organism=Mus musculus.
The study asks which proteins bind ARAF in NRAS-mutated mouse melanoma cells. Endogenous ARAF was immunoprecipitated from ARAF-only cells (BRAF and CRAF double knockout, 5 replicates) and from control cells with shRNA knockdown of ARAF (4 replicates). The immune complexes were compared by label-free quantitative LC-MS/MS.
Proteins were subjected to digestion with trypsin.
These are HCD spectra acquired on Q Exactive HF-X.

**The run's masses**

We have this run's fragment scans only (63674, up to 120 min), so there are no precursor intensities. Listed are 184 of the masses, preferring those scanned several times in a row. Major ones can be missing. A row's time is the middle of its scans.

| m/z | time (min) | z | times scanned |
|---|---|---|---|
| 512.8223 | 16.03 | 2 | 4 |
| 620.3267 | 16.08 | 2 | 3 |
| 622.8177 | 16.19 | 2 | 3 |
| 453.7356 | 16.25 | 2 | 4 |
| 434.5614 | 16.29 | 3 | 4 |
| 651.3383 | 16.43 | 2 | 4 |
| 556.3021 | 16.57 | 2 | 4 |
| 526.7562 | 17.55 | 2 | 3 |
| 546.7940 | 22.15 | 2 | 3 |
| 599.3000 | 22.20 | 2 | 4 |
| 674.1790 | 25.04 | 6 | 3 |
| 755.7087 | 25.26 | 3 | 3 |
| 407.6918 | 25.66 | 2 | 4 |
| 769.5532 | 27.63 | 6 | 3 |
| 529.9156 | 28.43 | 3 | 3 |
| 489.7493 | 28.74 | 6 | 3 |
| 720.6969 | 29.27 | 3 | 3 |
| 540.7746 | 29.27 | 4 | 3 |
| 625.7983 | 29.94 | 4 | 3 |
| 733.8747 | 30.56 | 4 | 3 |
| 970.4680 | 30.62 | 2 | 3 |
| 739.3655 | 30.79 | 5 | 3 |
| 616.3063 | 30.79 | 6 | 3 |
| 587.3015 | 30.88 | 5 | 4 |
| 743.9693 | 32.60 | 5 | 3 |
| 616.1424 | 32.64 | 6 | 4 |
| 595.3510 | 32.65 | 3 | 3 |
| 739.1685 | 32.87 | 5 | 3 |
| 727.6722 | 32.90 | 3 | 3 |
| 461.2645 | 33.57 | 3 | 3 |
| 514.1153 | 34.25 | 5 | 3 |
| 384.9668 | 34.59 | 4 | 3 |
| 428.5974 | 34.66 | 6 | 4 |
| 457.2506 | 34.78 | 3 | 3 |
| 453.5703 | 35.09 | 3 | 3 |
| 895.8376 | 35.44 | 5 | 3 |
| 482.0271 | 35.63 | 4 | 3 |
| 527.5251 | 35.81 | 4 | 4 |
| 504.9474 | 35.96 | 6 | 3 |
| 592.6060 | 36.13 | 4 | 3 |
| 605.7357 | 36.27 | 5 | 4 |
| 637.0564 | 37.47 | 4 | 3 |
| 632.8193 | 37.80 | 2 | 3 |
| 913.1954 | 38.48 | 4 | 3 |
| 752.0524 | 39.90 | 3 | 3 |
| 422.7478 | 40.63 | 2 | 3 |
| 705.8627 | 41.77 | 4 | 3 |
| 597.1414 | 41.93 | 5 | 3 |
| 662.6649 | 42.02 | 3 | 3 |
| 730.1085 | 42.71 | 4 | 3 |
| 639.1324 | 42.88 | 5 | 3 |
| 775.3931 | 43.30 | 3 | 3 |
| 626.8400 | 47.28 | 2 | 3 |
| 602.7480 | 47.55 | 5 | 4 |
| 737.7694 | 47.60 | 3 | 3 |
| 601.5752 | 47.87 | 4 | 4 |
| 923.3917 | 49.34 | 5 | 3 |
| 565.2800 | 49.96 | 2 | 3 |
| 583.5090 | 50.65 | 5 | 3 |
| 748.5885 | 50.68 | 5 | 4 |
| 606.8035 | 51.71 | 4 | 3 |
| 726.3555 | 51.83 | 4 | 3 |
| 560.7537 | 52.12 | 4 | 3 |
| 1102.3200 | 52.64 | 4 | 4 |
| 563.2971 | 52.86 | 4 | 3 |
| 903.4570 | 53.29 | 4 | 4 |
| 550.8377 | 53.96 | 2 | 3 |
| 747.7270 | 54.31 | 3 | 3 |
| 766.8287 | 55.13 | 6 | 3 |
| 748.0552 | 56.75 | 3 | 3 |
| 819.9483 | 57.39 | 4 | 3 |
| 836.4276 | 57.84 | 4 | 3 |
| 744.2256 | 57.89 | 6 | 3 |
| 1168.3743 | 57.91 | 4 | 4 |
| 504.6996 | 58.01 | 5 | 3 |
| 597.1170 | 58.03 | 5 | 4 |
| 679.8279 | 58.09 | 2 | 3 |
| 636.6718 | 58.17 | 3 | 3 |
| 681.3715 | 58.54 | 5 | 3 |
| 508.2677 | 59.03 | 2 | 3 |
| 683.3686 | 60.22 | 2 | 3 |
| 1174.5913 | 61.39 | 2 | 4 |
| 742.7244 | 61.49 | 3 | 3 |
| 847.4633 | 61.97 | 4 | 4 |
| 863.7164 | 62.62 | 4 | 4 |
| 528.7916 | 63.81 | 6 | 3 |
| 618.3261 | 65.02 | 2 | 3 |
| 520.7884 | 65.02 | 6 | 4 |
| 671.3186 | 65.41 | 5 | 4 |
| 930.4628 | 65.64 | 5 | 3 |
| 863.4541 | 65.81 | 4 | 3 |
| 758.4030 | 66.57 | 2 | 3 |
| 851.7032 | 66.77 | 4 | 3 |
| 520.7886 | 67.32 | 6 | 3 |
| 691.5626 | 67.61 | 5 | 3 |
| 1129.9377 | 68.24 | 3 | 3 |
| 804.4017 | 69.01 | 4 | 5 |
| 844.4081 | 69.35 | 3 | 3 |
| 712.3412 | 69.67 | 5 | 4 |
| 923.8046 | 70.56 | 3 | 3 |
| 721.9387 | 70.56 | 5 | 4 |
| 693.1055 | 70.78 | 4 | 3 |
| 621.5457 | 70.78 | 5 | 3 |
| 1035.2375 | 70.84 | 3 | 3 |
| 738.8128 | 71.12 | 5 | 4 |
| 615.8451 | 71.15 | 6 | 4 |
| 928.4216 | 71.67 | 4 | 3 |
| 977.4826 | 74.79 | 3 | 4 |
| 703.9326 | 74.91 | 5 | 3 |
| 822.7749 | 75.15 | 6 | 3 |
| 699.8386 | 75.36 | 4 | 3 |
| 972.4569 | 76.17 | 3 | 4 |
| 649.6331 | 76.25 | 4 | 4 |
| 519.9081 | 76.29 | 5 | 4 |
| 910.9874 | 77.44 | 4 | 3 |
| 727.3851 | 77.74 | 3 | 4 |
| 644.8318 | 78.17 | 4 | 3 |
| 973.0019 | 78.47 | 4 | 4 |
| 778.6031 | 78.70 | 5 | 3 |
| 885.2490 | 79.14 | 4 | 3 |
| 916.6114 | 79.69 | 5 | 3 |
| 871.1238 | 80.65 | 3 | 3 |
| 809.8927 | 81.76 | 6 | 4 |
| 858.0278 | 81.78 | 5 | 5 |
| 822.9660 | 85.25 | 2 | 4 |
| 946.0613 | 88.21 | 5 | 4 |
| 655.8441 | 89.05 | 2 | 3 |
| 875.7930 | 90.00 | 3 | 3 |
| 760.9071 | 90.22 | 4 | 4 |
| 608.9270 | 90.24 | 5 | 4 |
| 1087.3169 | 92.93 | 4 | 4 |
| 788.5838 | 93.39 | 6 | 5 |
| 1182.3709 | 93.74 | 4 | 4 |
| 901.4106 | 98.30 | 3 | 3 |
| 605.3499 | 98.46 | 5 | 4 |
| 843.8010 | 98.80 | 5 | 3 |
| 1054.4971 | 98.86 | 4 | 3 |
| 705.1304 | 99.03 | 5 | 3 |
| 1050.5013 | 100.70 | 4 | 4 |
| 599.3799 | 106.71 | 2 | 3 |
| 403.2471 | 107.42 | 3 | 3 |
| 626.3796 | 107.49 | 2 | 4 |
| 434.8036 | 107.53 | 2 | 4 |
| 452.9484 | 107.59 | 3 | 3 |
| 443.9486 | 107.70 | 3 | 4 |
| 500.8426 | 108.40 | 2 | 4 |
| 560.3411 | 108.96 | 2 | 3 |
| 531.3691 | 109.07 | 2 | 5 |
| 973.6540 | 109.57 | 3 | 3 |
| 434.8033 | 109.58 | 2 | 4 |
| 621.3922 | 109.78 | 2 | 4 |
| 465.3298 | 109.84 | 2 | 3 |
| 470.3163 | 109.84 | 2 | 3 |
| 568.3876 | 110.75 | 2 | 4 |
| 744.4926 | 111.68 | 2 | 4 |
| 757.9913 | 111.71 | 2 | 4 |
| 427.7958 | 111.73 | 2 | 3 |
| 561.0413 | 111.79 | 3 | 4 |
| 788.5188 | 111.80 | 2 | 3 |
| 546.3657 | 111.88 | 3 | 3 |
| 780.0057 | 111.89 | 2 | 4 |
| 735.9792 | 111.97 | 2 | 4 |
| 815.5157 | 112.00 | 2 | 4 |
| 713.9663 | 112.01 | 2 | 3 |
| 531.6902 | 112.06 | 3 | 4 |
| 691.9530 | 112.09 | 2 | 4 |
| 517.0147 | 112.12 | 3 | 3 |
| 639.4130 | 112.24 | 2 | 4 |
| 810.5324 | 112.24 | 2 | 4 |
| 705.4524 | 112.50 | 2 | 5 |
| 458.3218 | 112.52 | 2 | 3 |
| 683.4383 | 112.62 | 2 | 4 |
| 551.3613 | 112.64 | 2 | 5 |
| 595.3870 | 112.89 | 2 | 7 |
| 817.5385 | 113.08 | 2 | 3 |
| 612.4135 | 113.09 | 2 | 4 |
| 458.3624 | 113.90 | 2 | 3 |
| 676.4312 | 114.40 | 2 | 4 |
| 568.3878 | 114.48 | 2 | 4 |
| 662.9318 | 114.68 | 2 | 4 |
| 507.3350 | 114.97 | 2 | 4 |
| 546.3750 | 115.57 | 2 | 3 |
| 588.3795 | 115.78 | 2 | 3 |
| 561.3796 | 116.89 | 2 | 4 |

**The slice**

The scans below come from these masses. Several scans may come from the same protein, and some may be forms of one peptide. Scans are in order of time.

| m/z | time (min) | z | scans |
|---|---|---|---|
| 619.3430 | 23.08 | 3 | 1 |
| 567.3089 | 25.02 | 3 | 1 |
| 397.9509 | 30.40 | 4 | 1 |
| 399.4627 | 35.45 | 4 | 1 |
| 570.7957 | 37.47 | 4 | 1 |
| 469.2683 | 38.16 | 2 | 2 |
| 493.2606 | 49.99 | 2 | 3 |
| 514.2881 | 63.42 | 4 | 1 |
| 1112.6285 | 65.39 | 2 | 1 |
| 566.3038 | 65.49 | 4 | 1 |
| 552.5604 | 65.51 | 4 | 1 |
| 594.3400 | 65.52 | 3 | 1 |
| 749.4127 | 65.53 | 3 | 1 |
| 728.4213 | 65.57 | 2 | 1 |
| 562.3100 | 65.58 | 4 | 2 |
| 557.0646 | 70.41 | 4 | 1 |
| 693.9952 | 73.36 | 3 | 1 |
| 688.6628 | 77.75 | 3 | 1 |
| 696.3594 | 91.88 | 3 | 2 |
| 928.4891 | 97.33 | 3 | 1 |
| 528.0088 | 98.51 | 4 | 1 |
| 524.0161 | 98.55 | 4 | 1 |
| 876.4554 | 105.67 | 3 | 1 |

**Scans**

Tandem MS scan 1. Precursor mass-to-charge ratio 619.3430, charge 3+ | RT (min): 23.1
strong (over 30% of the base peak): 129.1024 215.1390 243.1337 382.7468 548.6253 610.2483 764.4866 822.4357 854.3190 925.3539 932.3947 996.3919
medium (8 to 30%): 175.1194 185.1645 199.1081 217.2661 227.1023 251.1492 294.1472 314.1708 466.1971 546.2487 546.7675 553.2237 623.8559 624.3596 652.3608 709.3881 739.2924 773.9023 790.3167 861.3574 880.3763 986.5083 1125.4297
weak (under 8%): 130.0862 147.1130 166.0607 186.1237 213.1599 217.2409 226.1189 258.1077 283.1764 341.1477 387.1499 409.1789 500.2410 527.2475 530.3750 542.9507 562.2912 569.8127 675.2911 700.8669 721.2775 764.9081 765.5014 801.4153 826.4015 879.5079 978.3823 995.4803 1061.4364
Match: VIPENGPAAQDPHKVKR (prob. 0.99)
Protein: 2-oxoglutarate dehydrogenase complex component E1 (Ogdh, Q60597)
Matched peaks: 175.1194 -> y(1) | 185.1645 -> a(2) | 213.1599 -> b(2) | 382.7468 -> y(6)^2+ | 530.3750 -> y(4) | 548.6253 -> y(15)^3+ | 623.8559 -> y(11)^2+ | 624.3596 -> y(11)^2+ isotope | 652.3608 -> y(12)^2+ | 700.8669 -> y(13)-NH3^2+ | 709.3881 -> y(13)^2+ | 764.4866 -> y(6) | 764.9081 -> y(14)-H2O^2+ | 773.9023 -> y(14)^2+ | 822.4357 -> y(15)^2+ | 879.5079 -> y(7)

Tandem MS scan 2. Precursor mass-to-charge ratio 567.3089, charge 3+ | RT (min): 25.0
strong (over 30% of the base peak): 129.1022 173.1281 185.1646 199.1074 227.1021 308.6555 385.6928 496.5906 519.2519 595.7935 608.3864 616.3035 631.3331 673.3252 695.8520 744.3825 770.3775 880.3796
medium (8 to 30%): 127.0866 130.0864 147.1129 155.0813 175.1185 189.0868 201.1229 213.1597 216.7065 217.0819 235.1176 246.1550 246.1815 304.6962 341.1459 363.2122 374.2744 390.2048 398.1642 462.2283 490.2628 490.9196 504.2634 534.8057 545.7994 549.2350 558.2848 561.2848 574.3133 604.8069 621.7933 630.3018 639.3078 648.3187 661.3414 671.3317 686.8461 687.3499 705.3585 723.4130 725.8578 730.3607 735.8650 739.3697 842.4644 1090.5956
Compared with scan 1, this peptide measures about 156.10 Da lighter. Recurring here: scan 1's b(2). Shifted by that mass, divided by the ion's charge: scan 1's y(4) to 374.2744 (y(3) here), y(6) to 608.3864 (y(5) here), y(6)^2+ to 304.6962 (y(5)^2+ here), y(7) to 723.4130 (y(6) here), y(11)^2+ to 545.7994 (y(10)^2+ here).
Match: VIPENGPAAQDPHKVK (prob. 0.99)
Protein: 2-oxoglutarate dehydrogenase complex component E1 (Ogdh, Q60597)
Matched peaks: 129.1022 -> y(1)-H2O | 130.0864 -> y(1)-NH3 | 147.1129 -> y(1) | 185.1646 -> a(2) | 213.1597 -> b(2) | 246.1815 -> y(2) | 304.6962 -> y(5)^2+ | 341.1459 -> internal-PEN | 363.2122 -> internal-PHK | 374.2744 -> y(3) | 398.1642 -> internal-PENG | 496.5906 -> y(14)^3+ | 545.7994 -> y(10)^2+ | 574.3133 -> y(11)^2+ | 608.3864 -> y(5) | 631.3331 -> y(12)^2+ | 686.8461 -> y(13)-H2O^2+ | 687.3499 -> y(13)-NH3^2+ | 695.8520 -> y(13)^2+ | 723.4130 -> y(6) | 735.8650 -> y(14)-NH3^2+ | 744.3825 -> y(14)^2+ | 1090.5956 -> y(10)

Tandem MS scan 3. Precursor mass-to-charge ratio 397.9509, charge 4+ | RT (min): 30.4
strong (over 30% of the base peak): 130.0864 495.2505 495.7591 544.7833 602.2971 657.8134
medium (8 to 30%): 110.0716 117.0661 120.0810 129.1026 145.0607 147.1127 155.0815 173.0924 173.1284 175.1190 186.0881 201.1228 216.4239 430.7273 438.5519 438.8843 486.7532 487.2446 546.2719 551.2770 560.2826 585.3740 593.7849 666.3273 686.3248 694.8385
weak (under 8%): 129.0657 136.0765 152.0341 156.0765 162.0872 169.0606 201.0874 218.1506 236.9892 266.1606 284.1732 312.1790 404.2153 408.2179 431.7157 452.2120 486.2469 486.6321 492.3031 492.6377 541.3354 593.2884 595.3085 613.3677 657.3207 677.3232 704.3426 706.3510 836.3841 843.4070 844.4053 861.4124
Match: LSGQDVERGTFSHR (prob. 0.99)
Protein: 2-oxoglutarate dehydrogenase complex component E1 (Ogdh, Q60597)
Matched peaks: 110.0716 -> immonium H | 117.0661 -> internal-SG-CO | 120.0810 -> immonium F | 145.0607 -> internal-SG | 173.1284 -> a(2) | 175.1190 -> y(1) | 186.0881 -> internal-GQ | 201.1228 -> b(2) | 312.1790 -> y(2) | 430.7273 -> y(7)^2+ | 486.2469 -> y(8)-H2O^2+ | 495.2505 -> y(8)^2+ | 544.7833 -> y(9)^2+ | 546.2719 -> y(4) | 593.2884 -> y(10)-H2O^2+ | 593.7849 -> y(10)-NH3^2+ | 602.2971 -> y(10)^2+ | 657.3207 -> y(11)-H2O^2+ | 657.8134 -> y(11)-NH3^2+ | 666.3273 -> y(11)^2+ | 694.8385 -> y(12)^2+ | 704.3426 -> y(6)

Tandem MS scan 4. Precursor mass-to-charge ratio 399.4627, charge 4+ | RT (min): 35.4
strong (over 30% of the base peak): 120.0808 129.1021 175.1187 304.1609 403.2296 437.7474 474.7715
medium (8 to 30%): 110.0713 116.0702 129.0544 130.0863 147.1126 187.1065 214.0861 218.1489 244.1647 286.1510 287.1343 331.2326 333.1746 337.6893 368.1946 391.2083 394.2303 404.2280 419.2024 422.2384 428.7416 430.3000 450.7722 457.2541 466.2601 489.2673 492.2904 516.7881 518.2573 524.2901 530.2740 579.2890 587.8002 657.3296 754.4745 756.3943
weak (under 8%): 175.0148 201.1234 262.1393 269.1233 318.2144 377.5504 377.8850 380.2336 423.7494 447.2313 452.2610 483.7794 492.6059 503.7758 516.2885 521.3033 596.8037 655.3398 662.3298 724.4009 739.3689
Match: EGIHVRLSGQDVER (prob. 0.90)
Protein: 2-oxoglutarate dehydrogenase complex component E1 (Ogdh, Q60597)
Matched peaks: 110.0713 -> immonium H | 175.1187 -> y(1) | 201.1234 -> internal-LS | 286.1510 -> y(2)-H2O | 287.1343 -> y(2)-NH3 | 304.1609 -> y(2) | 337.6893 -> b(6)-H2O^2+ | 394.2303 -> b(7)-H2O^2+ | 403.2296 -> y(3) | 419.2024 -> b(4)-H2O | 437.7474 -> b(8)-H2O^2+ | 466.2601 -> b(9)-H2O^2+ | 489.2673 -> y(13)^3+ | 518.2573 -> y(4) | 530.2740 -> y(9)^2+ | 587.8002 -> b(11)-H2O^2+ | 596.8037 -> b(11)^2+

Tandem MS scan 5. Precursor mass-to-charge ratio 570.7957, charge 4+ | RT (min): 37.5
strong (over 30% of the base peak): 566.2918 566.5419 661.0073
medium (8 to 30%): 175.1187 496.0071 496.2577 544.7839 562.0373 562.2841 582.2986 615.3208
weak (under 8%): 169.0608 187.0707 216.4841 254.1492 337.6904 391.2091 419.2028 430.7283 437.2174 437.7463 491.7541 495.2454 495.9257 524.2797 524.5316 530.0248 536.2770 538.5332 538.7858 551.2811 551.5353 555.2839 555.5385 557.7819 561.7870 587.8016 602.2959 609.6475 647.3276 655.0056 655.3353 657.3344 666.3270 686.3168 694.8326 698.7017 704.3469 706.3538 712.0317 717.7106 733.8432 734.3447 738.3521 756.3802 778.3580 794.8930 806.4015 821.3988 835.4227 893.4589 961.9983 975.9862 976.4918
Against scan 3, this peptide measures about 691.38 Da heavier. Shared peaks include that scan's y(1), y(6), y(7)^2+, y(8)^2+, y(9)^2+, y(10)^2+, y(11)^2+ and y(12)^2+.
Match: EGIHVRLSGQDVERGTFSHR (prob. 0.99)
Protein: 2-oxoglutarate dehydrogenase complex component E1 (Ogdh, Q60597)
Matched peaks: 169.0608 -> b(2)-H2O | 175.1187 -> y(1) | 187.0707 -> b(2) | 337.6904 -> b(6)-H2O^2+ | 419.2028 -> b(4)-H2O | 430.7283 -> y(7)^2+ | 437.2174 -> b(4) | 437.7463 -> b(8)-H2O^2+ | 495.2454 -> y(8)^2+ | 496.0071 -> y(17)^4+ | 496.2577 -> y(17)^4+ isotope | 524.2797 -> y(18)^4+ | 524.5316 -> y(18)^4+ isotope | 536.2770 -> b(5) | 538.5332 -> y(19)^4+ | 538.7858 -> y(19)^4+ isotope | 544.7839 -> y(9)^2+ | 566.2918 -> precursor-H2O^4+ | 566.5419 -> precursor-NH3^4+ | 582.2986 -> y(15)^3+ | 587.8016 -> b(11)-H2O^2+ | 602.2959 -> y(10)^2+ | 615.3208 -> y(16)^3+ | 647.3276 -> y(5) | 661.0073 -> y(17)^3+ | 666.3270 -> y(11)^2+ | 686.3168 -> y(12)-NH3^2+ | 694.8326 -> y(12)^2+ | 698.7017 -> y(18)^3+ | 704.3469 -> y(6) | 717.7106 -> y(19)^3+ | 738.3521 -> y(13)^2+ | 794.8930 -> y(14)^2+ | 975.9862 -> b(18)-H2O^2+ | 976.4918 -> b(18)-NH3^2+

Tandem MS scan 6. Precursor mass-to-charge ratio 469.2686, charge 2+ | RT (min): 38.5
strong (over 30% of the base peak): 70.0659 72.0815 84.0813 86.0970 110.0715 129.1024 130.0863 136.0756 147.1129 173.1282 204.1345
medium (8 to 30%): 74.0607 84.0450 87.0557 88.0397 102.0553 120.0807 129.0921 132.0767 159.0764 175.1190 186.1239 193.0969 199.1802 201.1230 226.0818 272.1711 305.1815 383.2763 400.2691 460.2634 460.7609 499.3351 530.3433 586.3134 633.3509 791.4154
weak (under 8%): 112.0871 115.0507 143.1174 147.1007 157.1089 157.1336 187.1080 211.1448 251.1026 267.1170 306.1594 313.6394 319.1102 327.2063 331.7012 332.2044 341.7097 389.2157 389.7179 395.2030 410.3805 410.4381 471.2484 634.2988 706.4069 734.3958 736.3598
Match: RLLFCTGK (prob. 0.50) or RLIFCTGK (prob. 0.50)
Protein: 2-oxoglutarate dehydrogenase complex component E1 (Ogdh, Q60597)
Matched peaks under the best match: 74.0607 -> immonium T | 84.0813 -> immonium K-NH3 | 86.0970 -> immonium L/I | 112.0871 -> immonium R-NH3 | 120.0807 -> immonium F | 129.1024 -> y(1)-H2O | 130.0863 -> y(1)-NH3 | 147.1129 -> y(1) | 186.1239 -> y(2)-H2O | 187.1080 -> y(2)-NH3 | 204.1345 -> y(2) | 305.1815 -> y(3) | 383.2763 -> b(3) | 460.2634 -> precursor-H2O^2+ | 460.7609 -> precursor-NH3^2+ | 530.3433 -> b(4) | 633.3509 -> b(5) | 706.4069 -> a(6) | 734.3958 -> b(6) | 791.4154 -> b(7)

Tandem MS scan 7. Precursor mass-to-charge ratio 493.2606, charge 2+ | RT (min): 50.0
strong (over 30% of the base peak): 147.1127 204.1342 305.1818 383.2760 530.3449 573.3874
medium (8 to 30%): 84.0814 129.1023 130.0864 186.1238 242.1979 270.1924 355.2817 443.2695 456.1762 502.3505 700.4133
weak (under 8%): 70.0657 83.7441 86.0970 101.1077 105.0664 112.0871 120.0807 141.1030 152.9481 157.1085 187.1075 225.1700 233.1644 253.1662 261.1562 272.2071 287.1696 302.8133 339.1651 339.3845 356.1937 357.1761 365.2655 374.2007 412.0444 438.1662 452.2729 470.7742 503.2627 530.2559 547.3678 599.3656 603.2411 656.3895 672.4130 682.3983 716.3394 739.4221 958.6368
Match: RLLFC[+47.9847]TGK (prob. 0.45) or RLIFC[+47.9847]TGK (prob. 0.45)
Protein: 2-oxoglutarate dehydrogenase complex component E1 (Ogdh, Q60597)
Matched peaks under the best match: 84.0814 -> immonium K-NH3 | 86.0970 -> immonium L/I | 101.1077 -> immonium K | 112.0871 -> immonium R-NH3 | 120.0807 -> immonium F | 129.1023 -> y(1)-H2O | 130.0864 -> y(1)-NH3 | 147.1127 -> y(1) | 186.1238 -> y(2)-H2O | 187.1075 -> y(2)-NH3 | 204.1342 -> y(2) | 242.1979 -> a(2) | 253.1662 -> b(2)-NH3 | 270.1924 -> b(2) | 287.1696 -> y(3)-H2O | 305.1818 -> y(3) | 355.2817 -> a(3) | 365.2655 -> b(3)-H2O | 383.2760 -> b(3) | 438.1662 -> y(4)-H2O | 456.1762 -> y(4) | 502.3505 -> a(4) | 530.3449 -> b(4) | 603.2411 -> y(5)

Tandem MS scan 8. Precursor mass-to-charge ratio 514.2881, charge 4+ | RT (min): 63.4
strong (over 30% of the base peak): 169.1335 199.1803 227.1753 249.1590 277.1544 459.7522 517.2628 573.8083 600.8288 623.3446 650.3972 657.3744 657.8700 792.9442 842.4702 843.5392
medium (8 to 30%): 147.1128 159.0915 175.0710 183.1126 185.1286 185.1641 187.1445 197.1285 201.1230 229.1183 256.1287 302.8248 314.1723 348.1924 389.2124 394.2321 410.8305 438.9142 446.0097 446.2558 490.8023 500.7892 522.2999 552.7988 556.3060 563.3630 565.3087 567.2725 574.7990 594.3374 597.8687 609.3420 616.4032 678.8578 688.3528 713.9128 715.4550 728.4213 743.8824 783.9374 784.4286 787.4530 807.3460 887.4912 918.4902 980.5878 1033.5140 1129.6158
Match: SSVPVENFTIHGGLSRILK (prob. 0.99)
Protein: 2-oxoglutarate dehydrogenase complex component E1 (Ogdh, Q60597)
Matched peaks: 147.1128 -> y(1) | 175.0710 -> b(2) | 187.1445 -> y(3)^2+ | 256.1287 -> b(3)-H2O | 490.8023 -> y(9)^2+ | 594.3374 -> y(16)^3+ | 597.8687 -> y(11)^2+ | 616.4032 -> y(5) | 728.4213 -> y(13)^2+ | 783.9374 -> y(14)-H2O^2+ | 784.4286 -> y(14)-NH3^2+ | 792.9442 -> y(14)^2+ | 842.4702 -> y(15)^2+ | 843.5392 -> y(8) | 980.5878 -> y(9)

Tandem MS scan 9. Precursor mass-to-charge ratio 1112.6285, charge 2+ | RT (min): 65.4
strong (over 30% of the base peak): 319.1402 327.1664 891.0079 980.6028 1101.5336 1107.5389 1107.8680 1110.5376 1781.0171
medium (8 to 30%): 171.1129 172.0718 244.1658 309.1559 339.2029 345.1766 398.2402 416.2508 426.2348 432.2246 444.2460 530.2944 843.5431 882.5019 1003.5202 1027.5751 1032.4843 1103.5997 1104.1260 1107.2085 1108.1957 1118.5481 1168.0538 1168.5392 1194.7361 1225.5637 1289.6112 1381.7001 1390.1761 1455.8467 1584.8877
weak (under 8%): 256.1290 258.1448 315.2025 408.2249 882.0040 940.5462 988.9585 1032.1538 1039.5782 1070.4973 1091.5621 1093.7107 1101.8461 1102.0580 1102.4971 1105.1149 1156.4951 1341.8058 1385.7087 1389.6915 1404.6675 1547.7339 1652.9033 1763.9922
Match: VASSVPVENFTIHGGLSRILK (prob. 0.99)
Protein: 2-oxoglutarate dehydrogenase complex component E1 (Ogdh, Q60597)
Matched peaks: 171.1129 -> b(2) | 258.1448 -> b(3) | 327.1664 -> b(4)-H2O | 345.1766 -> b(4) | 416.2508 -> a(5) | 426.2348 -> b(5)-H2O | 444.2460 -> b(5) | 843.5431 -> y(8) | 882.0040 -> y(16)-H2O^2+ | 882.5019 -> y(16)-NH3^2+ | 891.0079 -> y(16)^2+ | 940.5462 -> y(17)^2+ | 980.6028 -> y(9) | 1027.5751 -> y(19)^2+ | 1039.5782 -> b(20)^2+ | 1104.1260 -> precursor-NH3^2+ | 1194.7361 -> y(11) | 1341.8058 -> y(12) | 1455.8467 -> y(13) | 1584.8877 -> y(14) | 1763.9922 -> y(16)-NH3 | 1781.0171 -> y(16)

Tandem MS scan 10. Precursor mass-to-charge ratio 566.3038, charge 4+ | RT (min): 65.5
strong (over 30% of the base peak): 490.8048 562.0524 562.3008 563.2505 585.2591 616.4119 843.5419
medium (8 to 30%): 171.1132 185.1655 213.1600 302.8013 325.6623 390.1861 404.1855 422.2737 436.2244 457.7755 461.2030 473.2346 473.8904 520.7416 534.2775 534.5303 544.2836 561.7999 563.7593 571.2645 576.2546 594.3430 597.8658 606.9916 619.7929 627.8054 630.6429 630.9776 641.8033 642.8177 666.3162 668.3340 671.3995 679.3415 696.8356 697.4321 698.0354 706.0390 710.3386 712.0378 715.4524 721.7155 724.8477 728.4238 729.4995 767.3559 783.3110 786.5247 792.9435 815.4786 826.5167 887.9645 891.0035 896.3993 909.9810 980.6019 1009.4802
Compared with scan 9, this peptide measures about 37.94 Da heavier. Recurring here: scan 9's b(2), y(8) and y(9). Moved by the same mass, divided by the ion's charge: that scan's y(16)^2+ to 909.9810.
Match: VASSVPVENFTIHGGLSRILK with a calcium ion in place of two protons (+37.947 Da) (unlocalised) (prob. 0.90)
Protein: 2-oxoglutarate dehydrogenase complex component E1 (Ogdh, Q60597)
Matched peaks: 171.1132 -> b(2) | 422.2737 -> y(8)^2+ | 490.8048 -> y(9)^2+ | 561.7999 -> precursor-H2O^4+ | 562.0524 -> precursor-NH3^4+ | 562.3008 -> precursor-NH3^4+ isotope | 597.8658 -> y(11)^2+ | 606.9916 -> y(16)^3+ | 616.4119 -> y(5) | 630.6429 -> b(18)^3+ | 630.9776 -> b(18)^3+ isotope | 668.3340 -> b(19)^3+ | 671.3995 -> y(12)^2+ | 698.0354 -> y(19)^3+ | 706.0390 -> b(20)^3+ | 710.3386 -> b(13)^2+ | 721.7155 -> y(20)^3+ | 728.4238 -> y(13)^2+ | 729.4995 -> y(6) | 767.3559 -> b(15)^2+ | 786.5247 -> y(7) | 826.5167 -> y(8)-NH3 | 843.5419 -> y(8) | 909.9810 -> y(16)^2+ | 980.6019 -> y(9)

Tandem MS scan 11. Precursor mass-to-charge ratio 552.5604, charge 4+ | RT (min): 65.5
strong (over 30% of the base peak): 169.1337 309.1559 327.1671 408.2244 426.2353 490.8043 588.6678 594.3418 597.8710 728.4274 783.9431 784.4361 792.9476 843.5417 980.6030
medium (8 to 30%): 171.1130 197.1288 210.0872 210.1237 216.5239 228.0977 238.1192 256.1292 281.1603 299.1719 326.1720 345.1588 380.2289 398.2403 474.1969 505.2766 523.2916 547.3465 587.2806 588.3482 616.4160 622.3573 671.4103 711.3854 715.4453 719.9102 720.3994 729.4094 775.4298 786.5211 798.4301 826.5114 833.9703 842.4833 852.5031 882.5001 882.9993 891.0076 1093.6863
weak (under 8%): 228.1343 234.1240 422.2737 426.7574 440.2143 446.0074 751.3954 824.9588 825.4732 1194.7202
Match: unidentified

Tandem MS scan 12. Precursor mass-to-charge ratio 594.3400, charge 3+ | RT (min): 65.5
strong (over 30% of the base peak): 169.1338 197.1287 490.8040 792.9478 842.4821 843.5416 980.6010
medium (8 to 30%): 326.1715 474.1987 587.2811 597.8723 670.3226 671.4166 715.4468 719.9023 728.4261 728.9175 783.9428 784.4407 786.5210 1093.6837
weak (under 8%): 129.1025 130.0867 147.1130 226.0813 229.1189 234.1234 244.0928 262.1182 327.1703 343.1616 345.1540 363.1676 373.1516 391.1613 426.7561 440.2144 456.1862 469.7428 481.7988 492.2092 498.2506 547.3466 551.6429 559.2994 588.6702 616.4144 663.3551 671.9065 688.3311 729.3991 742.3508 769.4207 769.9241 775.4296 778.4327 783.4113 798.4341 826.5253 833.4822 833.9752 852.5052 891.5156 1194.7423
Compared with scan 8, the neutral mass is about 273.13 Da lighter. The peaks in common include that scan's y(5), y(8), y(9), y(9)^2+, y(11)^2+, y(13)^2+, y(14)^2+ and y(15)^2+.
Match: PVENFTIHGGLSRILK (prob. 0.99)
Protein: 2-oxoglutarate dehydrogenase complex component E1 (Ogdh, Q60597)
Matched peaks: 129.1025 -> y(1)-H2O | 130.0867 -> y(1)-NH3 | 147.1130 -> y(1) | 169.1338 -> a(2) | 197.1287 -> b(2) | 226.0813 -> internal-EN-H2O | 229.1189 -> internal-VE | 234.1234 -> internal-NF-CO | 244.0928 -> internal-EN | 262.1182 -> internal-NF | 326.1715 -> b(3) | 343.1616 -> internal-VEN | 345.1540 -> internal-NFT-H2O | 363.1676 -> internal-NFT | 373.1516 -> internal-ENF-H2O | 391.1613 -> internal-ENF | 440.2144 -> b(4) | 469.7428 -> b(8)^2+ | 481.7988 -> y(9)-H2O^2+ | 490.8040 -> y(9)^2+ | 492.2092 -> internal-ENFT | 498.2506 -> b(9)^2+ | 547.3466 -> y(10)^2+ | 587.2811 -> b(5) | 588.6702 -> precursor-NH3^3+ | 597.8723 -> y(11)^2+ | 616.4144 -> y(5) | 670.3226 -> b(6)-H2O | 688.3311 -> b(6) | 728.4261 -> y(13)^2+ | 783.4113 -> b(7)-H2O | 783.9428 -> y(14)-H2O^2+ | 784.4407 -> y(14)-NH3^2+ | 786.5210 -> y(7) | 792.9478 -> y(14)^2+ | 833.4822 -> y(15)-H2O^2+ | 833.9752 -> y(15)-NH3^2+ | 842.4821 -> y(15)^2+ | 843.5416 -> y(8) | 980.6010 -> y(9) | 1093.6837 -> y(10) | 1194.7423 -> y(11)

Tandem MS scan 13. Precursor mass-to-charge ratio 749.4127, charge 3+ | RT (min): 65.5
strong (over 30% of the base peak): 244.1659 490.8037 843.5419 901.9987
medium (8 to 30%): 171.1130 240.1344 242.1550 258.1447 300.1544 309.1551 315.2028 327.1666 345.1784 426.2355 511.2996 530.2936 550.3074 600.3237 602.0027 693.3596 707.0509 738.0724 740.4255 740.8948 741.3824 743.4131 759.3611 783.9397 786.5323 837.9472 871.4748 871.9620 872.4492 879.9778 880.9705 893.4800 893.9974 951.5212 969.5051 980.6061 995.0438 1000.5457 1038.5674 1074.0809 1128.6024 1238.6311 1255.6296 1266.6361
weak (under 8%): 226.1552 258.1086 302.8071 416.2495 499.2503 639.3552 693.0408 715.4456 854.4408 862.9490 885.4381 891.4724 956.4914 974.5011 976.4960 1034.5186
Match: VASSVPVENFTIHGGLSRILK, carrying a sodium ion in place of a proton (+21.982 Da) at an undetermined site (prob. 0.40)
Protein: 2-oxoglutarate dehydrogenase complex component E1 (Ogdh, Q60597), if the peptide is right
Matched peaks: 171.1130 -> b(2) | 240.1344 -> b(3)-H2O | 258.1447 -> b(3) | 327.1666 -> b(4)-H2O | 345.1784 -> b(4) | 426.2355 -> b(5)-H2O | 490.8037 -> y(9)^2+ | 743.4131 -> precursor-H2O^3+ | 759.3611 -> b(15)^2+ | 786.5323 -> y(7) | 843.5419 -> y(8) | 893.4800 -> y(16)-NH3^2+ | 901.9987 -> y(16)^2+ | 951.5212 -> y(17)^2+ | 980.6061 -> y(9) | 995.0438 -> y(18)^2+ | 1038.5674 -> y(19)^2+ | 1074.0809 -> y(20)^2+ | 1266.6361 -> b(12)

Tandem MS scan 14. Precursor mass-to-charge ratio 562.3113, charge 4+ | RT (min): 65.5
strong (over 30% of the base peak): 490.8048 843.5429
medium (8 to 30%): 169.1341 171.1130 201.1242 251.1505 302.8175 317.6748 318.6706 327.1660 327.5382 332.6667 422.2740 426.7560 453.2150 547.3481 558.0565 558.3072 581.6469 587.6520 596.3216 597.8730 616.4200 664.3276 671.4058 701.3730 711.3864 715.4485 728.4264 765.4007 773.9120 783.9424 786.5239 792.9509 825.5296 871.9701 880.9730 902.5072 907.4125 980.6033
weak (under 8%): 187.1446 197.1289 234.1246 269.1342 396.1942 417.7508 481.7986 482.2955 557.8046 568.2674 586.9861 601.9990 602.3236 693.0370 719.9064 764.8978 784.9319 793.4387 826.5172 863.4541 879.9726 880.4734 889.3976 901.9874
Against scan 9, this peptide measures about 21.97 Da heavier. The peaks in common include scan 9's b(2), y(8) and y(9).
Match: VASSVPVENFTIHGGLSRILK, carrying a sodium ion in place of a proton (+21.982 Da) at an undetermined site (prob. 0.90)
Protein: 2-oxoglutarate dehydrogenase complex component E1 (Ogdh, Q60597)
Matched peaks: 169.1341 -> internal-VP-CO | 171.1130 -> b(2) | 187.1446 -> y(3)^2+ | 197.1289 -> internal-VP | 201.1242 -> internal-LS | 251.1505 -> internal-IH | 327.1660 -> b(4)-H2O | 327.5382 -> y(9)^3+ | 422.2740 -> y(8)^2+ | 481.7986 -> y(9)-H2O^2+ | 482.2955 -> y(9)-NH3^2+ | 490.8048 -> y(9)^2+ | 547.3481 -> y(10)^2+ | 557.8046 -> precursor-H2O^4+ | 558.0565 -> precursor-NH3^4+ | 558.3072 -> precursor-NH3^4+ isotope | 597.8730 -> y(11)^2+ | 616.4200 -> y(5) | 671.4058 -> y(12)^2+ | 719.9064 -> y(13)-NH3^2+ | 728.4264 -> y(13)^2+ | 786.5239 -> y(7) | 825.5296 -> y(8)-H2O | 826.5172 -> y(8)-NH3 | 843.5429 -> y(8) | 980.6033 -> y(9)

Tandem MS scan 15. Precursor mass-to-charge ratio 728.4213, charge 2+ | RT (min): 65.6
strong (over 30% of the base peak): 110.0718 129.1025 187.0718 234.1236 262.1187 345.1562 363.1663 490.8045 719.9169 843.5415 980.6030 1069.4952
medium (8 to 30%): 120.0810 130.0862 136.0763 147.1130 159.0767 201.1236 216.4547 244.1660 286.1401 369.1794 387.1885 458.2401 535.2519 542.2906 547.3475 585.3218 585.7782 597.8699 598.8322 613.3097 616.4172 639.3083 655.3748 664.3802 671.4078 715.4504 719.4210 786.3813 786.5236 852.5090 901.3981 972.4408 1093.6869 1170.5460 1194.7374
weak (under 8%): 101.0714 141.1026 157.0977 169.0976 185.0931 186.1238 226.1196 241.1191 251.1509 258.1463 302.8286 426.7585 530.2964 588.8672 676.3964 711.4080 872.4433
Compared with scan 12, this peptide measures about 325.17 Da lighter. The peaks in common include that scan's y(7), y(8), y(9), y(9)^2+, y(10), y(10)^2+, y(11) and y(11)^2+. Shifted by that mass: that scan's b(5) to 262.1187 (b(2) here), b(6) to 363.1663 (b(3) here).
Match: NFTIHGGLSRILK (prob. 0.90)
Protein: 2-oxoglutarate dehydrogenase complex component E1 (Ogdh, Q60597)
Matched peaks: 110.0718 -> immonium H | 120.0810 -> immonium F | 129.1025 -> y(1)-H2O | 130.0862 -> y(1)-NH3 | 147.1130 -> y(1) | 201.1236 -> internal-LS | 234.1236 -> a(2) | 251.1509 -> internal-IH | 258.1463 -> internal-GLS | 262.1187 -> b(2) | 345.1562 -> b(3)-H2O | 363.1663 -> b(3) | 458.2401 -> b(4)-H2O | 490.8045 -> y(9)^2+ | 542.2906 -> b(10)^2+ | 547.3475 -> y(10)^2+ | 588.8672 -> y(11)-H2O^2+ | 597.8699 -> y(11)^2+ | 598.8322 -> b(11)^2+ | 613.3097 -> b(5) | 616.4172 -> y(5) | 655.3748 -> b(12)^2+ | 671.4078 -> y(12)^2+ | 719.4210 -> precursor-H2O^2+ | 719.9169 -> precursor-NH3^2+ | 786.5236 -> y(7) | 843.5415 -> y(8) | 980.6030 -> y(9) | 1093.6869 -> y(10) | 1194.7374 -> y(11)

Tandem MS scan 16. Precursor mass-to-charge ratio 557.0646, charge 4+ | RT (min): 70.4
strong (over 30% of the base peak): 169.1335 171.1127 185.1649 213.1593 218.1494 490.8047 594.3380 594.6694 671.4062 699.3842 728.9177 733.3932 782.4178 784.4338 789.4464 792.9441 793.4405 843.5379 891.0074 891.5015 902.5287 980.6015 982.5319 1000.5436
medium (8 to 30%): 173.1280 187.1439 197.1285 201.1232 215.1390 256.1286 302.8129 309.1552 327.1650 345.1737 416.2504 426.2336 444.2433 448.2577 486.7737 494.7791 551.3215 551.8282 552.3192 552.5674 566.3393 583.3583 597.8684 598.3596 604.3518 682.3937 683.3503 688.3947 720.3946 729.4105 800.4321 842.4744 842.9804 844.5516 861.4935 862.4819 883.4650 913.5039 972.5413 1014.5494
Against scan 9, the neutral mass is about 0.99 Da heavier. Shared peaks include that scan's b(2), b(4), b(5), y(8) and y(9). Shifted by that mass, divided by the ion's charge: scan 9's y(16)^2+ to 891.5015.
Match: VASSVPVEN[+0.9840]FTIHGGLSRILK (prob. 0.98)
Protein: 2-oxoglutarate dehydrogenase complex component E1 (Ogdh, Q60597)
Matched peaks: 171.1127 -> b(2) | 187.1439 -> y(3)^2+ | 327.1650 -> b(4)-H2O | 345.1737 -> b(4) | 416.2504 -> a(5) | 426.2336 -> b(5)-H2O | 444.2433 -> b(5) | 490.8047 -> y(9)^2+ | 552.5674 -> precursor-H2O^4+ | 594.6694 -> y(16)^3+ | 597.8684 -> y(11)^2+ | 671.4062 -> y(12)^2+ | 728.9177 -> y(13)^2+ | 784.4338 -> y(14)-H2O^2+ | 793.4405 -> y(14)^2+ | 842.9804 -> y(15)^2+ | 843.5379 -> y(8) | 891.5015 -> y(16)^2+ | 980.6015 -> y(9)

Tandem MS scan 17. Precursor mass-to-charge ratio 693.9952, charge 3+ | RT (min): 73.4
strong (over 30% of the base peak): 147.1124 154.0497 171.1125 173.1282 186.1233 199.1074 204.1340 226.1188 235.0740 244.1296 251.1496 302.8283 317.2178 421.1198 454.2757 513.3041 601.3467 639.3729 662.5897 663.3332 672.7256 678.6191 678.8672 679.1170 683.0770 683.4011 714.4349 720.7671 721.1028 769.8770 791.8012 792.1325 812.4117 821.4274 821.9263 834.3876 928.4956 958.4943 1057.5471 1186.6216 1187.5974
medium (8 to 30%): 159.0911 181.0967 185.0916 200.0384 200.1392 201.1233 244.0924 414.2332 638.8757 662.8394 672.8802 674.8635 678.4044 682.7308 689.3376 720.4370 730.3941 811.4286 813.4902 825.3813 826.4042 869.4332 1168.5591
Match: SM[+15.9949]TCPSTGLEEDVLFHIGK (prob. 0.99)
Protein: 2-oxoglutarate dehydrogenase complex component E1 (Ogdh, Q60597)
Matched peaks: 147.1124 -> y(1) | 186.1233 -> y(2)-H2O | 204.1340 -> y(2) | 235.0740 -> b(2) | 317.2178 -> y(3) | 421.1198 -> b(4)-H2O | 454.2757 -> y(4) | 601.3467 -> y(5) | 678.8672 -> y(12)^2+ | 714.4349 -> y(6) | 812.4117 -> y(15)-H2O^2+ | 813.4902 -> y(7) | 821.4274 -> y(15)^2+ | 821.9263 -> y(15)^2+ isotope | 1186.6216 -> y(10)

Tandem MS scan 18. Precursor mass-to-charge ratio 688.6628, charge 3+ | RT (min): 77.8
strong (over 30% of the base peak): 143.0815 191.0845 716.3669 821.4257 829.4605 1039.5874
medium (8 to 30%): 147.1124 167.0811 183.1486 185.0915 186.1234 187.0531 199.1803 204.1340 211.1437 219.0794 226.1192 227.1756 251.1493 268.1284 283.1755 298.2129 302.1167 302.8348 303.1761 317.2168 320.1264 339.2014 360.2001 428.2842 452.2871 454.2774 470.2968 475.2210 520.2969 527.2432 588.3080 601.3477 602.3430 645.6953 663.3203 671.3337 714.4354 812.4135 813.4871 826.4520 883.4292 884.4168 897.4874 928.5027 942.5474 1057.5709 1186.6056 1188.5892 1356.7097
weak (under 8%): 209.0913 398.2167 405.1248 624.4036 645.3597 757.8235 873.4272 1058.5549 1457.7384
Compared with scan 17, this peptide measures about 16.00 Da lighter. Shared peaks include scan 17's y(2), y(3), y(4), y(5), y(6), y(7), y(10) and y(15)^2+. Shifted by that mass: scan 17's b(2) to 219.0794.
Match: SMTCPSTGLEEDVLFHIGK (prob. 0.99)
Protein: 2-oxoglutarate dehydrogenase complex component E1 (Ogdh, Q60597)
Matched peaks: 147.1124 -> y(1) | 186.1234 -> y(2)-H2O | 191.0845 -> a(2) | 204.1340 -> y(2) | 219.0794 -> b(2) | 302.1167 -> b(3)-H2O | 317.2168 -> y(3) | 320.1264 -> b(3) | 398.2167 -> internal-LFH | 405.1248 -> b(4)-H2O | 454.2774 -> y(4) | 601.3477 -> y(5) | 714.4354 -> y(6) | 812.4135 -> y(15)-H2O^2+ | 813.4871 -> y(7) | 821.4257 -> y(15)^2+ | 1057.5709 -> y(9) | 1186.6056 -> y(10) | 1356.7097 -> y(12)
Another precursor seems to contribute: IIAATIENAQPILQIDNAR [z=3] - 227.1756 -> b(2) | 298.2129 -> b(3) | 360.2001 -> y(3) | 470.2968 -> b(5) | 475.2210 -> y(4) | 588.3080 -> y(5) | 716.3669 -> y(6) | 1039.5874 -> y(9)

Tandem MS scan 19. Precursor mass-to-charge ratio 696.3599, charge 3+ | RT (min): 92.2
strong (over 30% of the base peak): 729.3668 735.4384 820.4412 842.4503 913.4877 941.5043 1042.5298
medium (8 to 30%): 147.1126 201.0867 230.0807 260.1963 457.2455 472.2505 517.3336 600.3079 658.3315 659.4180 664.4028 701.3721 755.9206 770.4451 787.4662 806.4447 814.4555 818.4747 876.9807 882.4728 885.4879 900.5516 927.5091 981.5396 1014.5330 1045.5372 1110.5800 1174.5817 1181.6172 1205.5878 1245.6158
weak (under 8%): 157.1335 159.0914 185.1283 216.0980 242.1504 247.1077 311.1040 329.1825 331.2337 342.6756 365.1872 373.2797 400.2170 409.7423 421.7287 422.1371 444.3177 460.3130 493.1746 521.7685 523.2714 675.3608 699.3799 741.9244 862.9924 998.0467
Match: RTVDWALAEYM[+15.9949]AFGSLLK (prob. 0.99)
Protein: 2-oxoglutarate dehydrogenase complex component E1 (Ogdh, Q60597)
Matched peaks: 147.1126 -> y(1) | 157.1335 -> internal-AL-CO | 159.0914 -> immonium W | 185.1283 -> internal-AL | 201.0867 -> internal-AE | 260.1963 -> y(2) | 311.1040 -> internal-YM[+15.9949] | 365.1872 -> b(6)^2+ | 373.2797 -> y(3) | 421.7287 -> b(7)^2+ | 457.2455 -> b(8)^2+ | 460.3130 -> y(4) | 472.2505 -> b(4) | 517.3336 -> y(5) | 521.7685 -> b(9)^2+ | 523.2714 -> y(9)^2+ | 658.3315 -> b(5) | 664.4028 -> y(6) | 701.3721 -> a(6) | 729.3668 -> b(6) | 735.4384 -> y(7) | 814.4555 -> a(7) | 818.4747 -> y(8)-CH4SO | 842.4503 -> b(7) | 882.4728 -> y(8) | 885.4879 -> a(8) | 913.4877 -> b(8) | 981.5396 -> y(9)-CH4SO | 1014.5330 -> a(9) | 1042.5298 -> b(9) | 1045.5372 -> y(9) | 1110.5800 -> y(10)-CH4SO | 1174.5817 -> y(10) | 1181.6172 -> y(11)-CH4SO | 1205.5878 -> b(10) | 1245.6158 -> y(11)
Another precursor seems to contribute: SEITELRRNVQALEIELQSQLALK [z=4] - 331.2337 -> y(3) | 444.3177 -> y(4) | 787.4662 -> y(7) | 900.5516 -> y(8)

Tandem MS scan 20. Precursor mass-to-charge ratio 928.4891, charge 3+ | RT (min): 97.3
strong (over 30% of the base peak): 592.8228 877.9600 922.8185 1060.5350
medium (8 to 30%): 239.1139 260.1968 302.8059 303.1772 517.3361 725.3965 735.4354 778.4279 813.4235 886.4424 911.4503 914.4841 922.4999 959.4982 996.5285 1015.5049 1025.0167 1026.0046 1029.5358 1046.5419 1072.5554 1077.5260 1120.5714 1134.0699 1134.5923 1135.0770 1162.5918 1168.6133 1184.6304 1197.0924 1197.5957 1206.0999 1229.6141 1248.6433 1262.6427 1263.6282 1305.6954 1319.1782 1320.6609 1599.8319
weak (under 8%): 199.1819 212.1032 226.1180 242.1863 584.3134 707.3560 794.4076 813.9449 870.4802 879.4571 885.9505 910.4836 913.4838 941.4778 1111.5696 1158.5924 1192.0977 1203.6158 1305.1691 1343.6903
Against scan 19, the neutral mass is about 696.39 Da heavier. Shared peaks include that scan's y(2), y(5) and y(7).
Match: RELVTNRTVDWALAEYMAFGSLLK (prob. 0.99)
Protein: 2-oxoglutarate dehydrogenase complex component E1 (Ogdh, Q60597)
Matched peaks: 242.1863 -> y(2)-H2O | 260.1968 -> y(2) | 517.3361 -> y(5) | 584.3134 -> b(10)-NH3^2+ | 592.8228 -> b(10)^2+ | 735.4354 -> y(7) | 877.9600 -> b(15)^2+ | 922.4999 -> precursor-H2O^3+ | 922.8185 -> precursor-NH3^3+ | 959.4982 -> b(16)^2+ | 1025.0167 -> b(17)^2+ | 1029.5358 -> y(9) | 1060.5350 -> b(18)^2+ | 1134.0699 -> b(19)^2+ | 1134.5923 -> y(20)-H2O^2+ | 1135.0770 -> y(20)-NH3^2+ | 1158.5924 -> y(10) | 1162.5918 -> b(20)^2+ | 1184.6304 -> b(10) | 1197.0924 -> b(21)-H2O^2+ | 1197.5957 -> b(21)-NH3^2+ | 1206.0999 -> b(21)^2+ | 1229.6141 -> y(11) | 1262.6427 -> b(22)^2+ | 1305.1691 -> y(23)-H2O^2+ | 1319.1782 -> b(23)^2+ | 1599.8319 -> y(14)

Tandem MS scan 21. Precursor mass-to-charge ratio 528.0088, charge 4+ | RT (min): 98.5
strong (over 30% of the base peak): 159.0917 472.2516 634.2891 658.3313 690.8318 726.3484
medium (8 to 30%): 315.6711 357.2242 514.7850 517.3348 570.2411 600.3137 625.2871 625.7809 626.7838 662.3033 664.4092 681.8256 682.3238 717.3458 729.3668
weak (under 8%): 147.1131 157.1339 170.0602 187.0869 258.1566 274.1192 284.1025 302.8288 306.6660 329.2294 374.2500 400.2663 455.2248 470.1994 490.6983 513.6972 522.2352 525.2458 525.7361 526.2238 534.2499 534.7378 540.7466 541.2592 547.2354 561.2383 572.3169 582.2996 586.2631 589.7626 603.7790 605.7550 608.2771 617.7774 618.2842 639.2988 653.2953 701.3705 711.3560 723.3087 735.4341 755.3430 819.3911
Relative to scan 19, this peptide measures about 21.95 Da heavier. Recurring here: scan 19's b(4), b(5), b(6), y(1), y(5), y(6) and y(7).
Match: RTVDWALAEYMAFGSLLK and a calcium ion in place of two protons (+37.947 Da), position not fixed by the fragments (prob. 0.90)
Protein: 2-oxoglutarate dehydrogenase complex component E1 (Ogdh, Q60597)
Matched peaks: 147.1131 -> y(1) | 159.0917 -> immonium W | 258.1566 -> b(2) | 329.2294 -> a(3) | 357.2242 -> b(3) | 455.2248 -> b(4)-NH3 | 472.2516 -> b(4) | 517.3348 -> y(5) | 540.7466 -> b(9)^2+ | 589.7626 -> y(10)-H2O^2+ | 625.2871 -> y(11)-H2O^2+ | 625.7809 -> y(11)-NH3^2+ | 634.2891 -> y(11)^2+ | 658.3313 -> b(5) | 664.4092 -> y(6) | 681.8256 -> y(12)-H2O^2+ | 682.3238 -> y(12)-NH3^2+ | 690.8318 -> y(12)^2+ | 701.3705 -> a(6) | 711.3560 -> b(6)-H2O | 717.3458 -> y(13)-H2O^2+ | 723.3087 -> b(12)^2+ | 726.3484 -> y(13)^2+ | 729.3668 -> b(6) | 735.4341 -> y(7) | 819.3911 -> y(14)^2+

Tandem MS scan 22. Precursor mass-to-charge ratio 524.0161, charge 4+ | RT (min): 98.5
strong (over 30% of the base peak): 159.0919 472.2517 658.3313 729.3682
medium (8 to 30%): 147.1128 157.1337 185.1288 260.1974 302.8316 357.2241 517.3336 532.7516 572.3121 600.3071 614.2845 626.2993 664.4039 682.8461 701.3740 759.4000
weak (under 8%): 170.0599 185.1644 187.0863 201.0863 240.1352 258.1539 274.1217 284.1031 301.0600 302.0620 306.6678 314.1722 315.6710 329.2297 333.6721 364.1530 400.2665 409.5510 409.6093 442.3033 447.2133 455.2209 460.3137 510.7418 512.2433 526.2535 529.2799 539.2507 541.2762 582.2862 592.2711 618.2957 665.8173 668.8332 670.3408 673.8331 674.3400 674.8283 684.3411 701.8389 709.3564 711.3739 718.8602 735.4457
Relative to scan 19, the neutral mass is about 5.98 Da heavier. The peaks in common include scan 19's b(5), b(6), y(1), y(2), y(4), y(5), y(6) and y(7).
Match: RTVDWALAEYMAFGSLLK, carrying a sodium ion in place of a proton (+21.982 Da) at an undetermined site (prob. 0.90)
Protein: 2-oxoglutarate dehydrogenase complex component E1 (Ogdh, Q60597)
Matched peaks: 147.1128 -> y(1) | 157.1337 -> internal-AL-CO | 159.0919 -> immonium W | 185.1288 -> internal-AL | 258.1539 -> b(2) | 260.1974 -> y(2) | 329.2297 -> a(3) | 357.2241 -> b(3) | 442.3033 -> y(4)-H2O | 455.2209 -> b(4)-NH3 | 460.3137 -> y(4) | 472.2517 -> b(4) | 517.3336 -> y(5) | 614.2845 -> b(10)^2+ | 626.2993 -> y(11)^2+ | 658.3313 -> b(5) | 664.4039 -> y(6) | 674.3400 -> y(12)-NH3^2+ | 682.8461 -> y(12)^2+ | 701.3740 -> a(6) | 709.3564 -> y(13)-H2O^2+ | 729.3682 -> b(6) | 735.4457 -> y(7)

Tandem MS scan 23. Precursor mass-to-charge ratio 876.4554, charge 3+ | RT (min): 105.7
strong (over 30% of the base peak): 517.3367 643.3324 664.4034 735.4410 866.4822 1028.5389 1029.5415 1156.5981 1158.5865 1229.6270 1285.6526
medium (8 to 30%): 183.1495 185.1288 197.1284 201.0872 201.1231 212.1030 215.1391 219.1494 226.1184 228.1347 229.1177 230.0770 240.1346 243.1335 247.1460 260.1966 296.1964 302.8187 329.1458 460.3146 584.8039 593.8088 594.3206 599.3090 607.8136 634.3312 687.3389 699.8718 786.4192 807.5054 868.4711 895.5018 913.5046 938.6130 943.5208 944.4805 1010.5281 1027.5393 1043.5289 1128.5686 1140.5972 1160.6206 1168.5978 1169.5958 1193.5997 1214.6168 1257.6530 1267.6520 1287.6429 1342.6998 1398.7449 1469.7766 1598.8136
Relative to scan 20, this peptide measures about 156.10 Da lighter. Shared peaks include scan 20's y(2), y(5), y(7), y(9), y(10) and y(11). Moved by the same mass: scan 20's b(10) to 1028.5389 (b(9) here).
Match: ELVTNRTVDWALAEYMAFGSLLK (prob. 0.99)
Protein: 2-oxoglutarate dehydrogenase complex component E1 (Ogdh, Q60597)
Matched peaks: 185.1288 -> internal-AL | 201.0872 -> internal-AE | 201.1231 -> internal-VT | 215.1391 -> a(2) | 243.1335 -> b(2) | 260.1966 -> y(2) | 460.3146 -> y(4) | 517.3367 -> y(5) | 607.8136 -> b(10)^2+ | 634.3312 -> b(11)-H2O^2+ | 643.3324 -> b(11)^2+ | 664.4034 -> y(6) | 699.8718 -> b(12)^2+ | 735.4410 -> y(7) | 866.4822 -> y(8) | 895.5018 -> b(8)-H2O | 913.5046 -> b(8) | 1010.5281 -> b(9)-H2O | 1028.5389 -> b(9) | 1029.5415 -> y(9) | 1158.5865 -> y(10) | 1214.6168 -> b(10) | 1229.6270 -> y(11) | 1257.6530 -> a(11) | 1267.6520 -> b(11)-H2O | 1285.6526 -> b(11) | 1342.6998 -> y(12) | 1398.7449 -> b(12) | 1469.7766 -> b(13) | 1598.8136 -> b(14)

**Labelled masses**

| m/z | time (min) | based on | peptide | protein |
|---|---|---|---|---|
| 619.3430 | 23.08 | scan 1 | VIPENGPAAQDPHKVKR | Ogdh |
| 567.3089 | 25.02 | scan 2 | VIPENGPAAQDPHKVK | Ogdh |
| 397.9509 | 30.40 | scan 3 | LSGQDVERGTFSHR | Ogdh |
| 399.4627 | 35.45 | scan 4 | EGIHVRLSGQDVER | Ogdh |
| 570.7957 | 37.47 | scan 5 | EGIHVRLSGQDVERGTFSHR | Ogdh |
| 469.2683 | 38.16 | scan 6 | RLLFCTGK (I or L uncertain) | Ogdh |
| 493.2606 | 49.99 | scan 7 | RLLFC[+47.9847]TGK (I or L uncertain) | Ogdh |
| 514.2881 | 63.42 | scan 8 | SSVPVENFTIHGGLSRILK | Ogdh |
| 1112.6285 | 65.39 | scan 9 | VASSVPVENFTIHGGLSRILK | Ogdh |
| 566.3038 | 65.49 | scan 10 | VASSVPVENFTIHGGLSRILK plus a calcium ion in place of two protons (+37.947 Da), site not determined | Ogdh |
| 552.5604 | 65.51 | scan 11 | unassigned | - |
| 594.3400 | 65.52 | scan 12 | PVENFTIHGGLSRILK | Ogdh |
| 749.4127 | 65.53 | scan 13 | VASSVPVENFTIHGGLSRILK with a sodium ion in place of a proton (+21.982 Da) (unlocalised) (only a guess) | Ogdh, if the peptide is right |
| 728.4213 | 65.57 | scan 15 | NFTIHGGLSRILK | Ogdh |
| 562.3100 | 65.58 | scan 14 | VASSVPVENFTIHGGLSRILK + a sodium ion in place of a proton (+21.982 Da) (site open) | Ogdh |
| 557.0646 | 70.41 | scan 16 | VASSVPVEN[+0.9840]FTIHGGLSRILK | Ogdh |
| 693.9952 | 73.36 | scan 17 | SM[+15.9949]TCPSTGLEEDVLFHIGK | Ogdh |
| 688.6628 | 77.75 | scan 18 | SMTCPSTGLEEDVLFHIGK | Ogdh |
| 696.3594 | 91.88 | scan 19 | RTVDWALAEYM[+15.9949]AFGSLLK | Ogdh |
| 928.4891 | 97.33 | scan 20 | RELVTNRTVDWALAEYMAFGSLLK | Ogdh |
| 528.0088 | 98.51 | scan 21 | RTVDWALAEYMAFGSLLK and a calcium ion in place of two protons (+37.947 Da), position not fixed by the fragments | Ogdh |
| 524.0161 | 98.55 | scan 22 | RTVDWALAEYMAFGSLLK, carrying a sodium ion in place of a proton (+21.982 Da) at an undetermined site | Ogdh |
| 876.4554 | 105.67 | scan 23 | ELVTNRTVDWALAEYMAFGSLLK | Ogdh |

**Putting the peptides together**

- Scans 1, 2, 3, 4, 5, 6, 7, 8, 9, 10, 12, 14, 15, 16, 17, 18, 19, 20, 21, 22 and 23: 14 peptides of 2-oxoglutarate dehydrogenase complex component E1 (Ogdh, Q60597). These scans cover residues 601-640, 643-686 and 884-907 of its 1023 residues. Scan 13 may belong here too.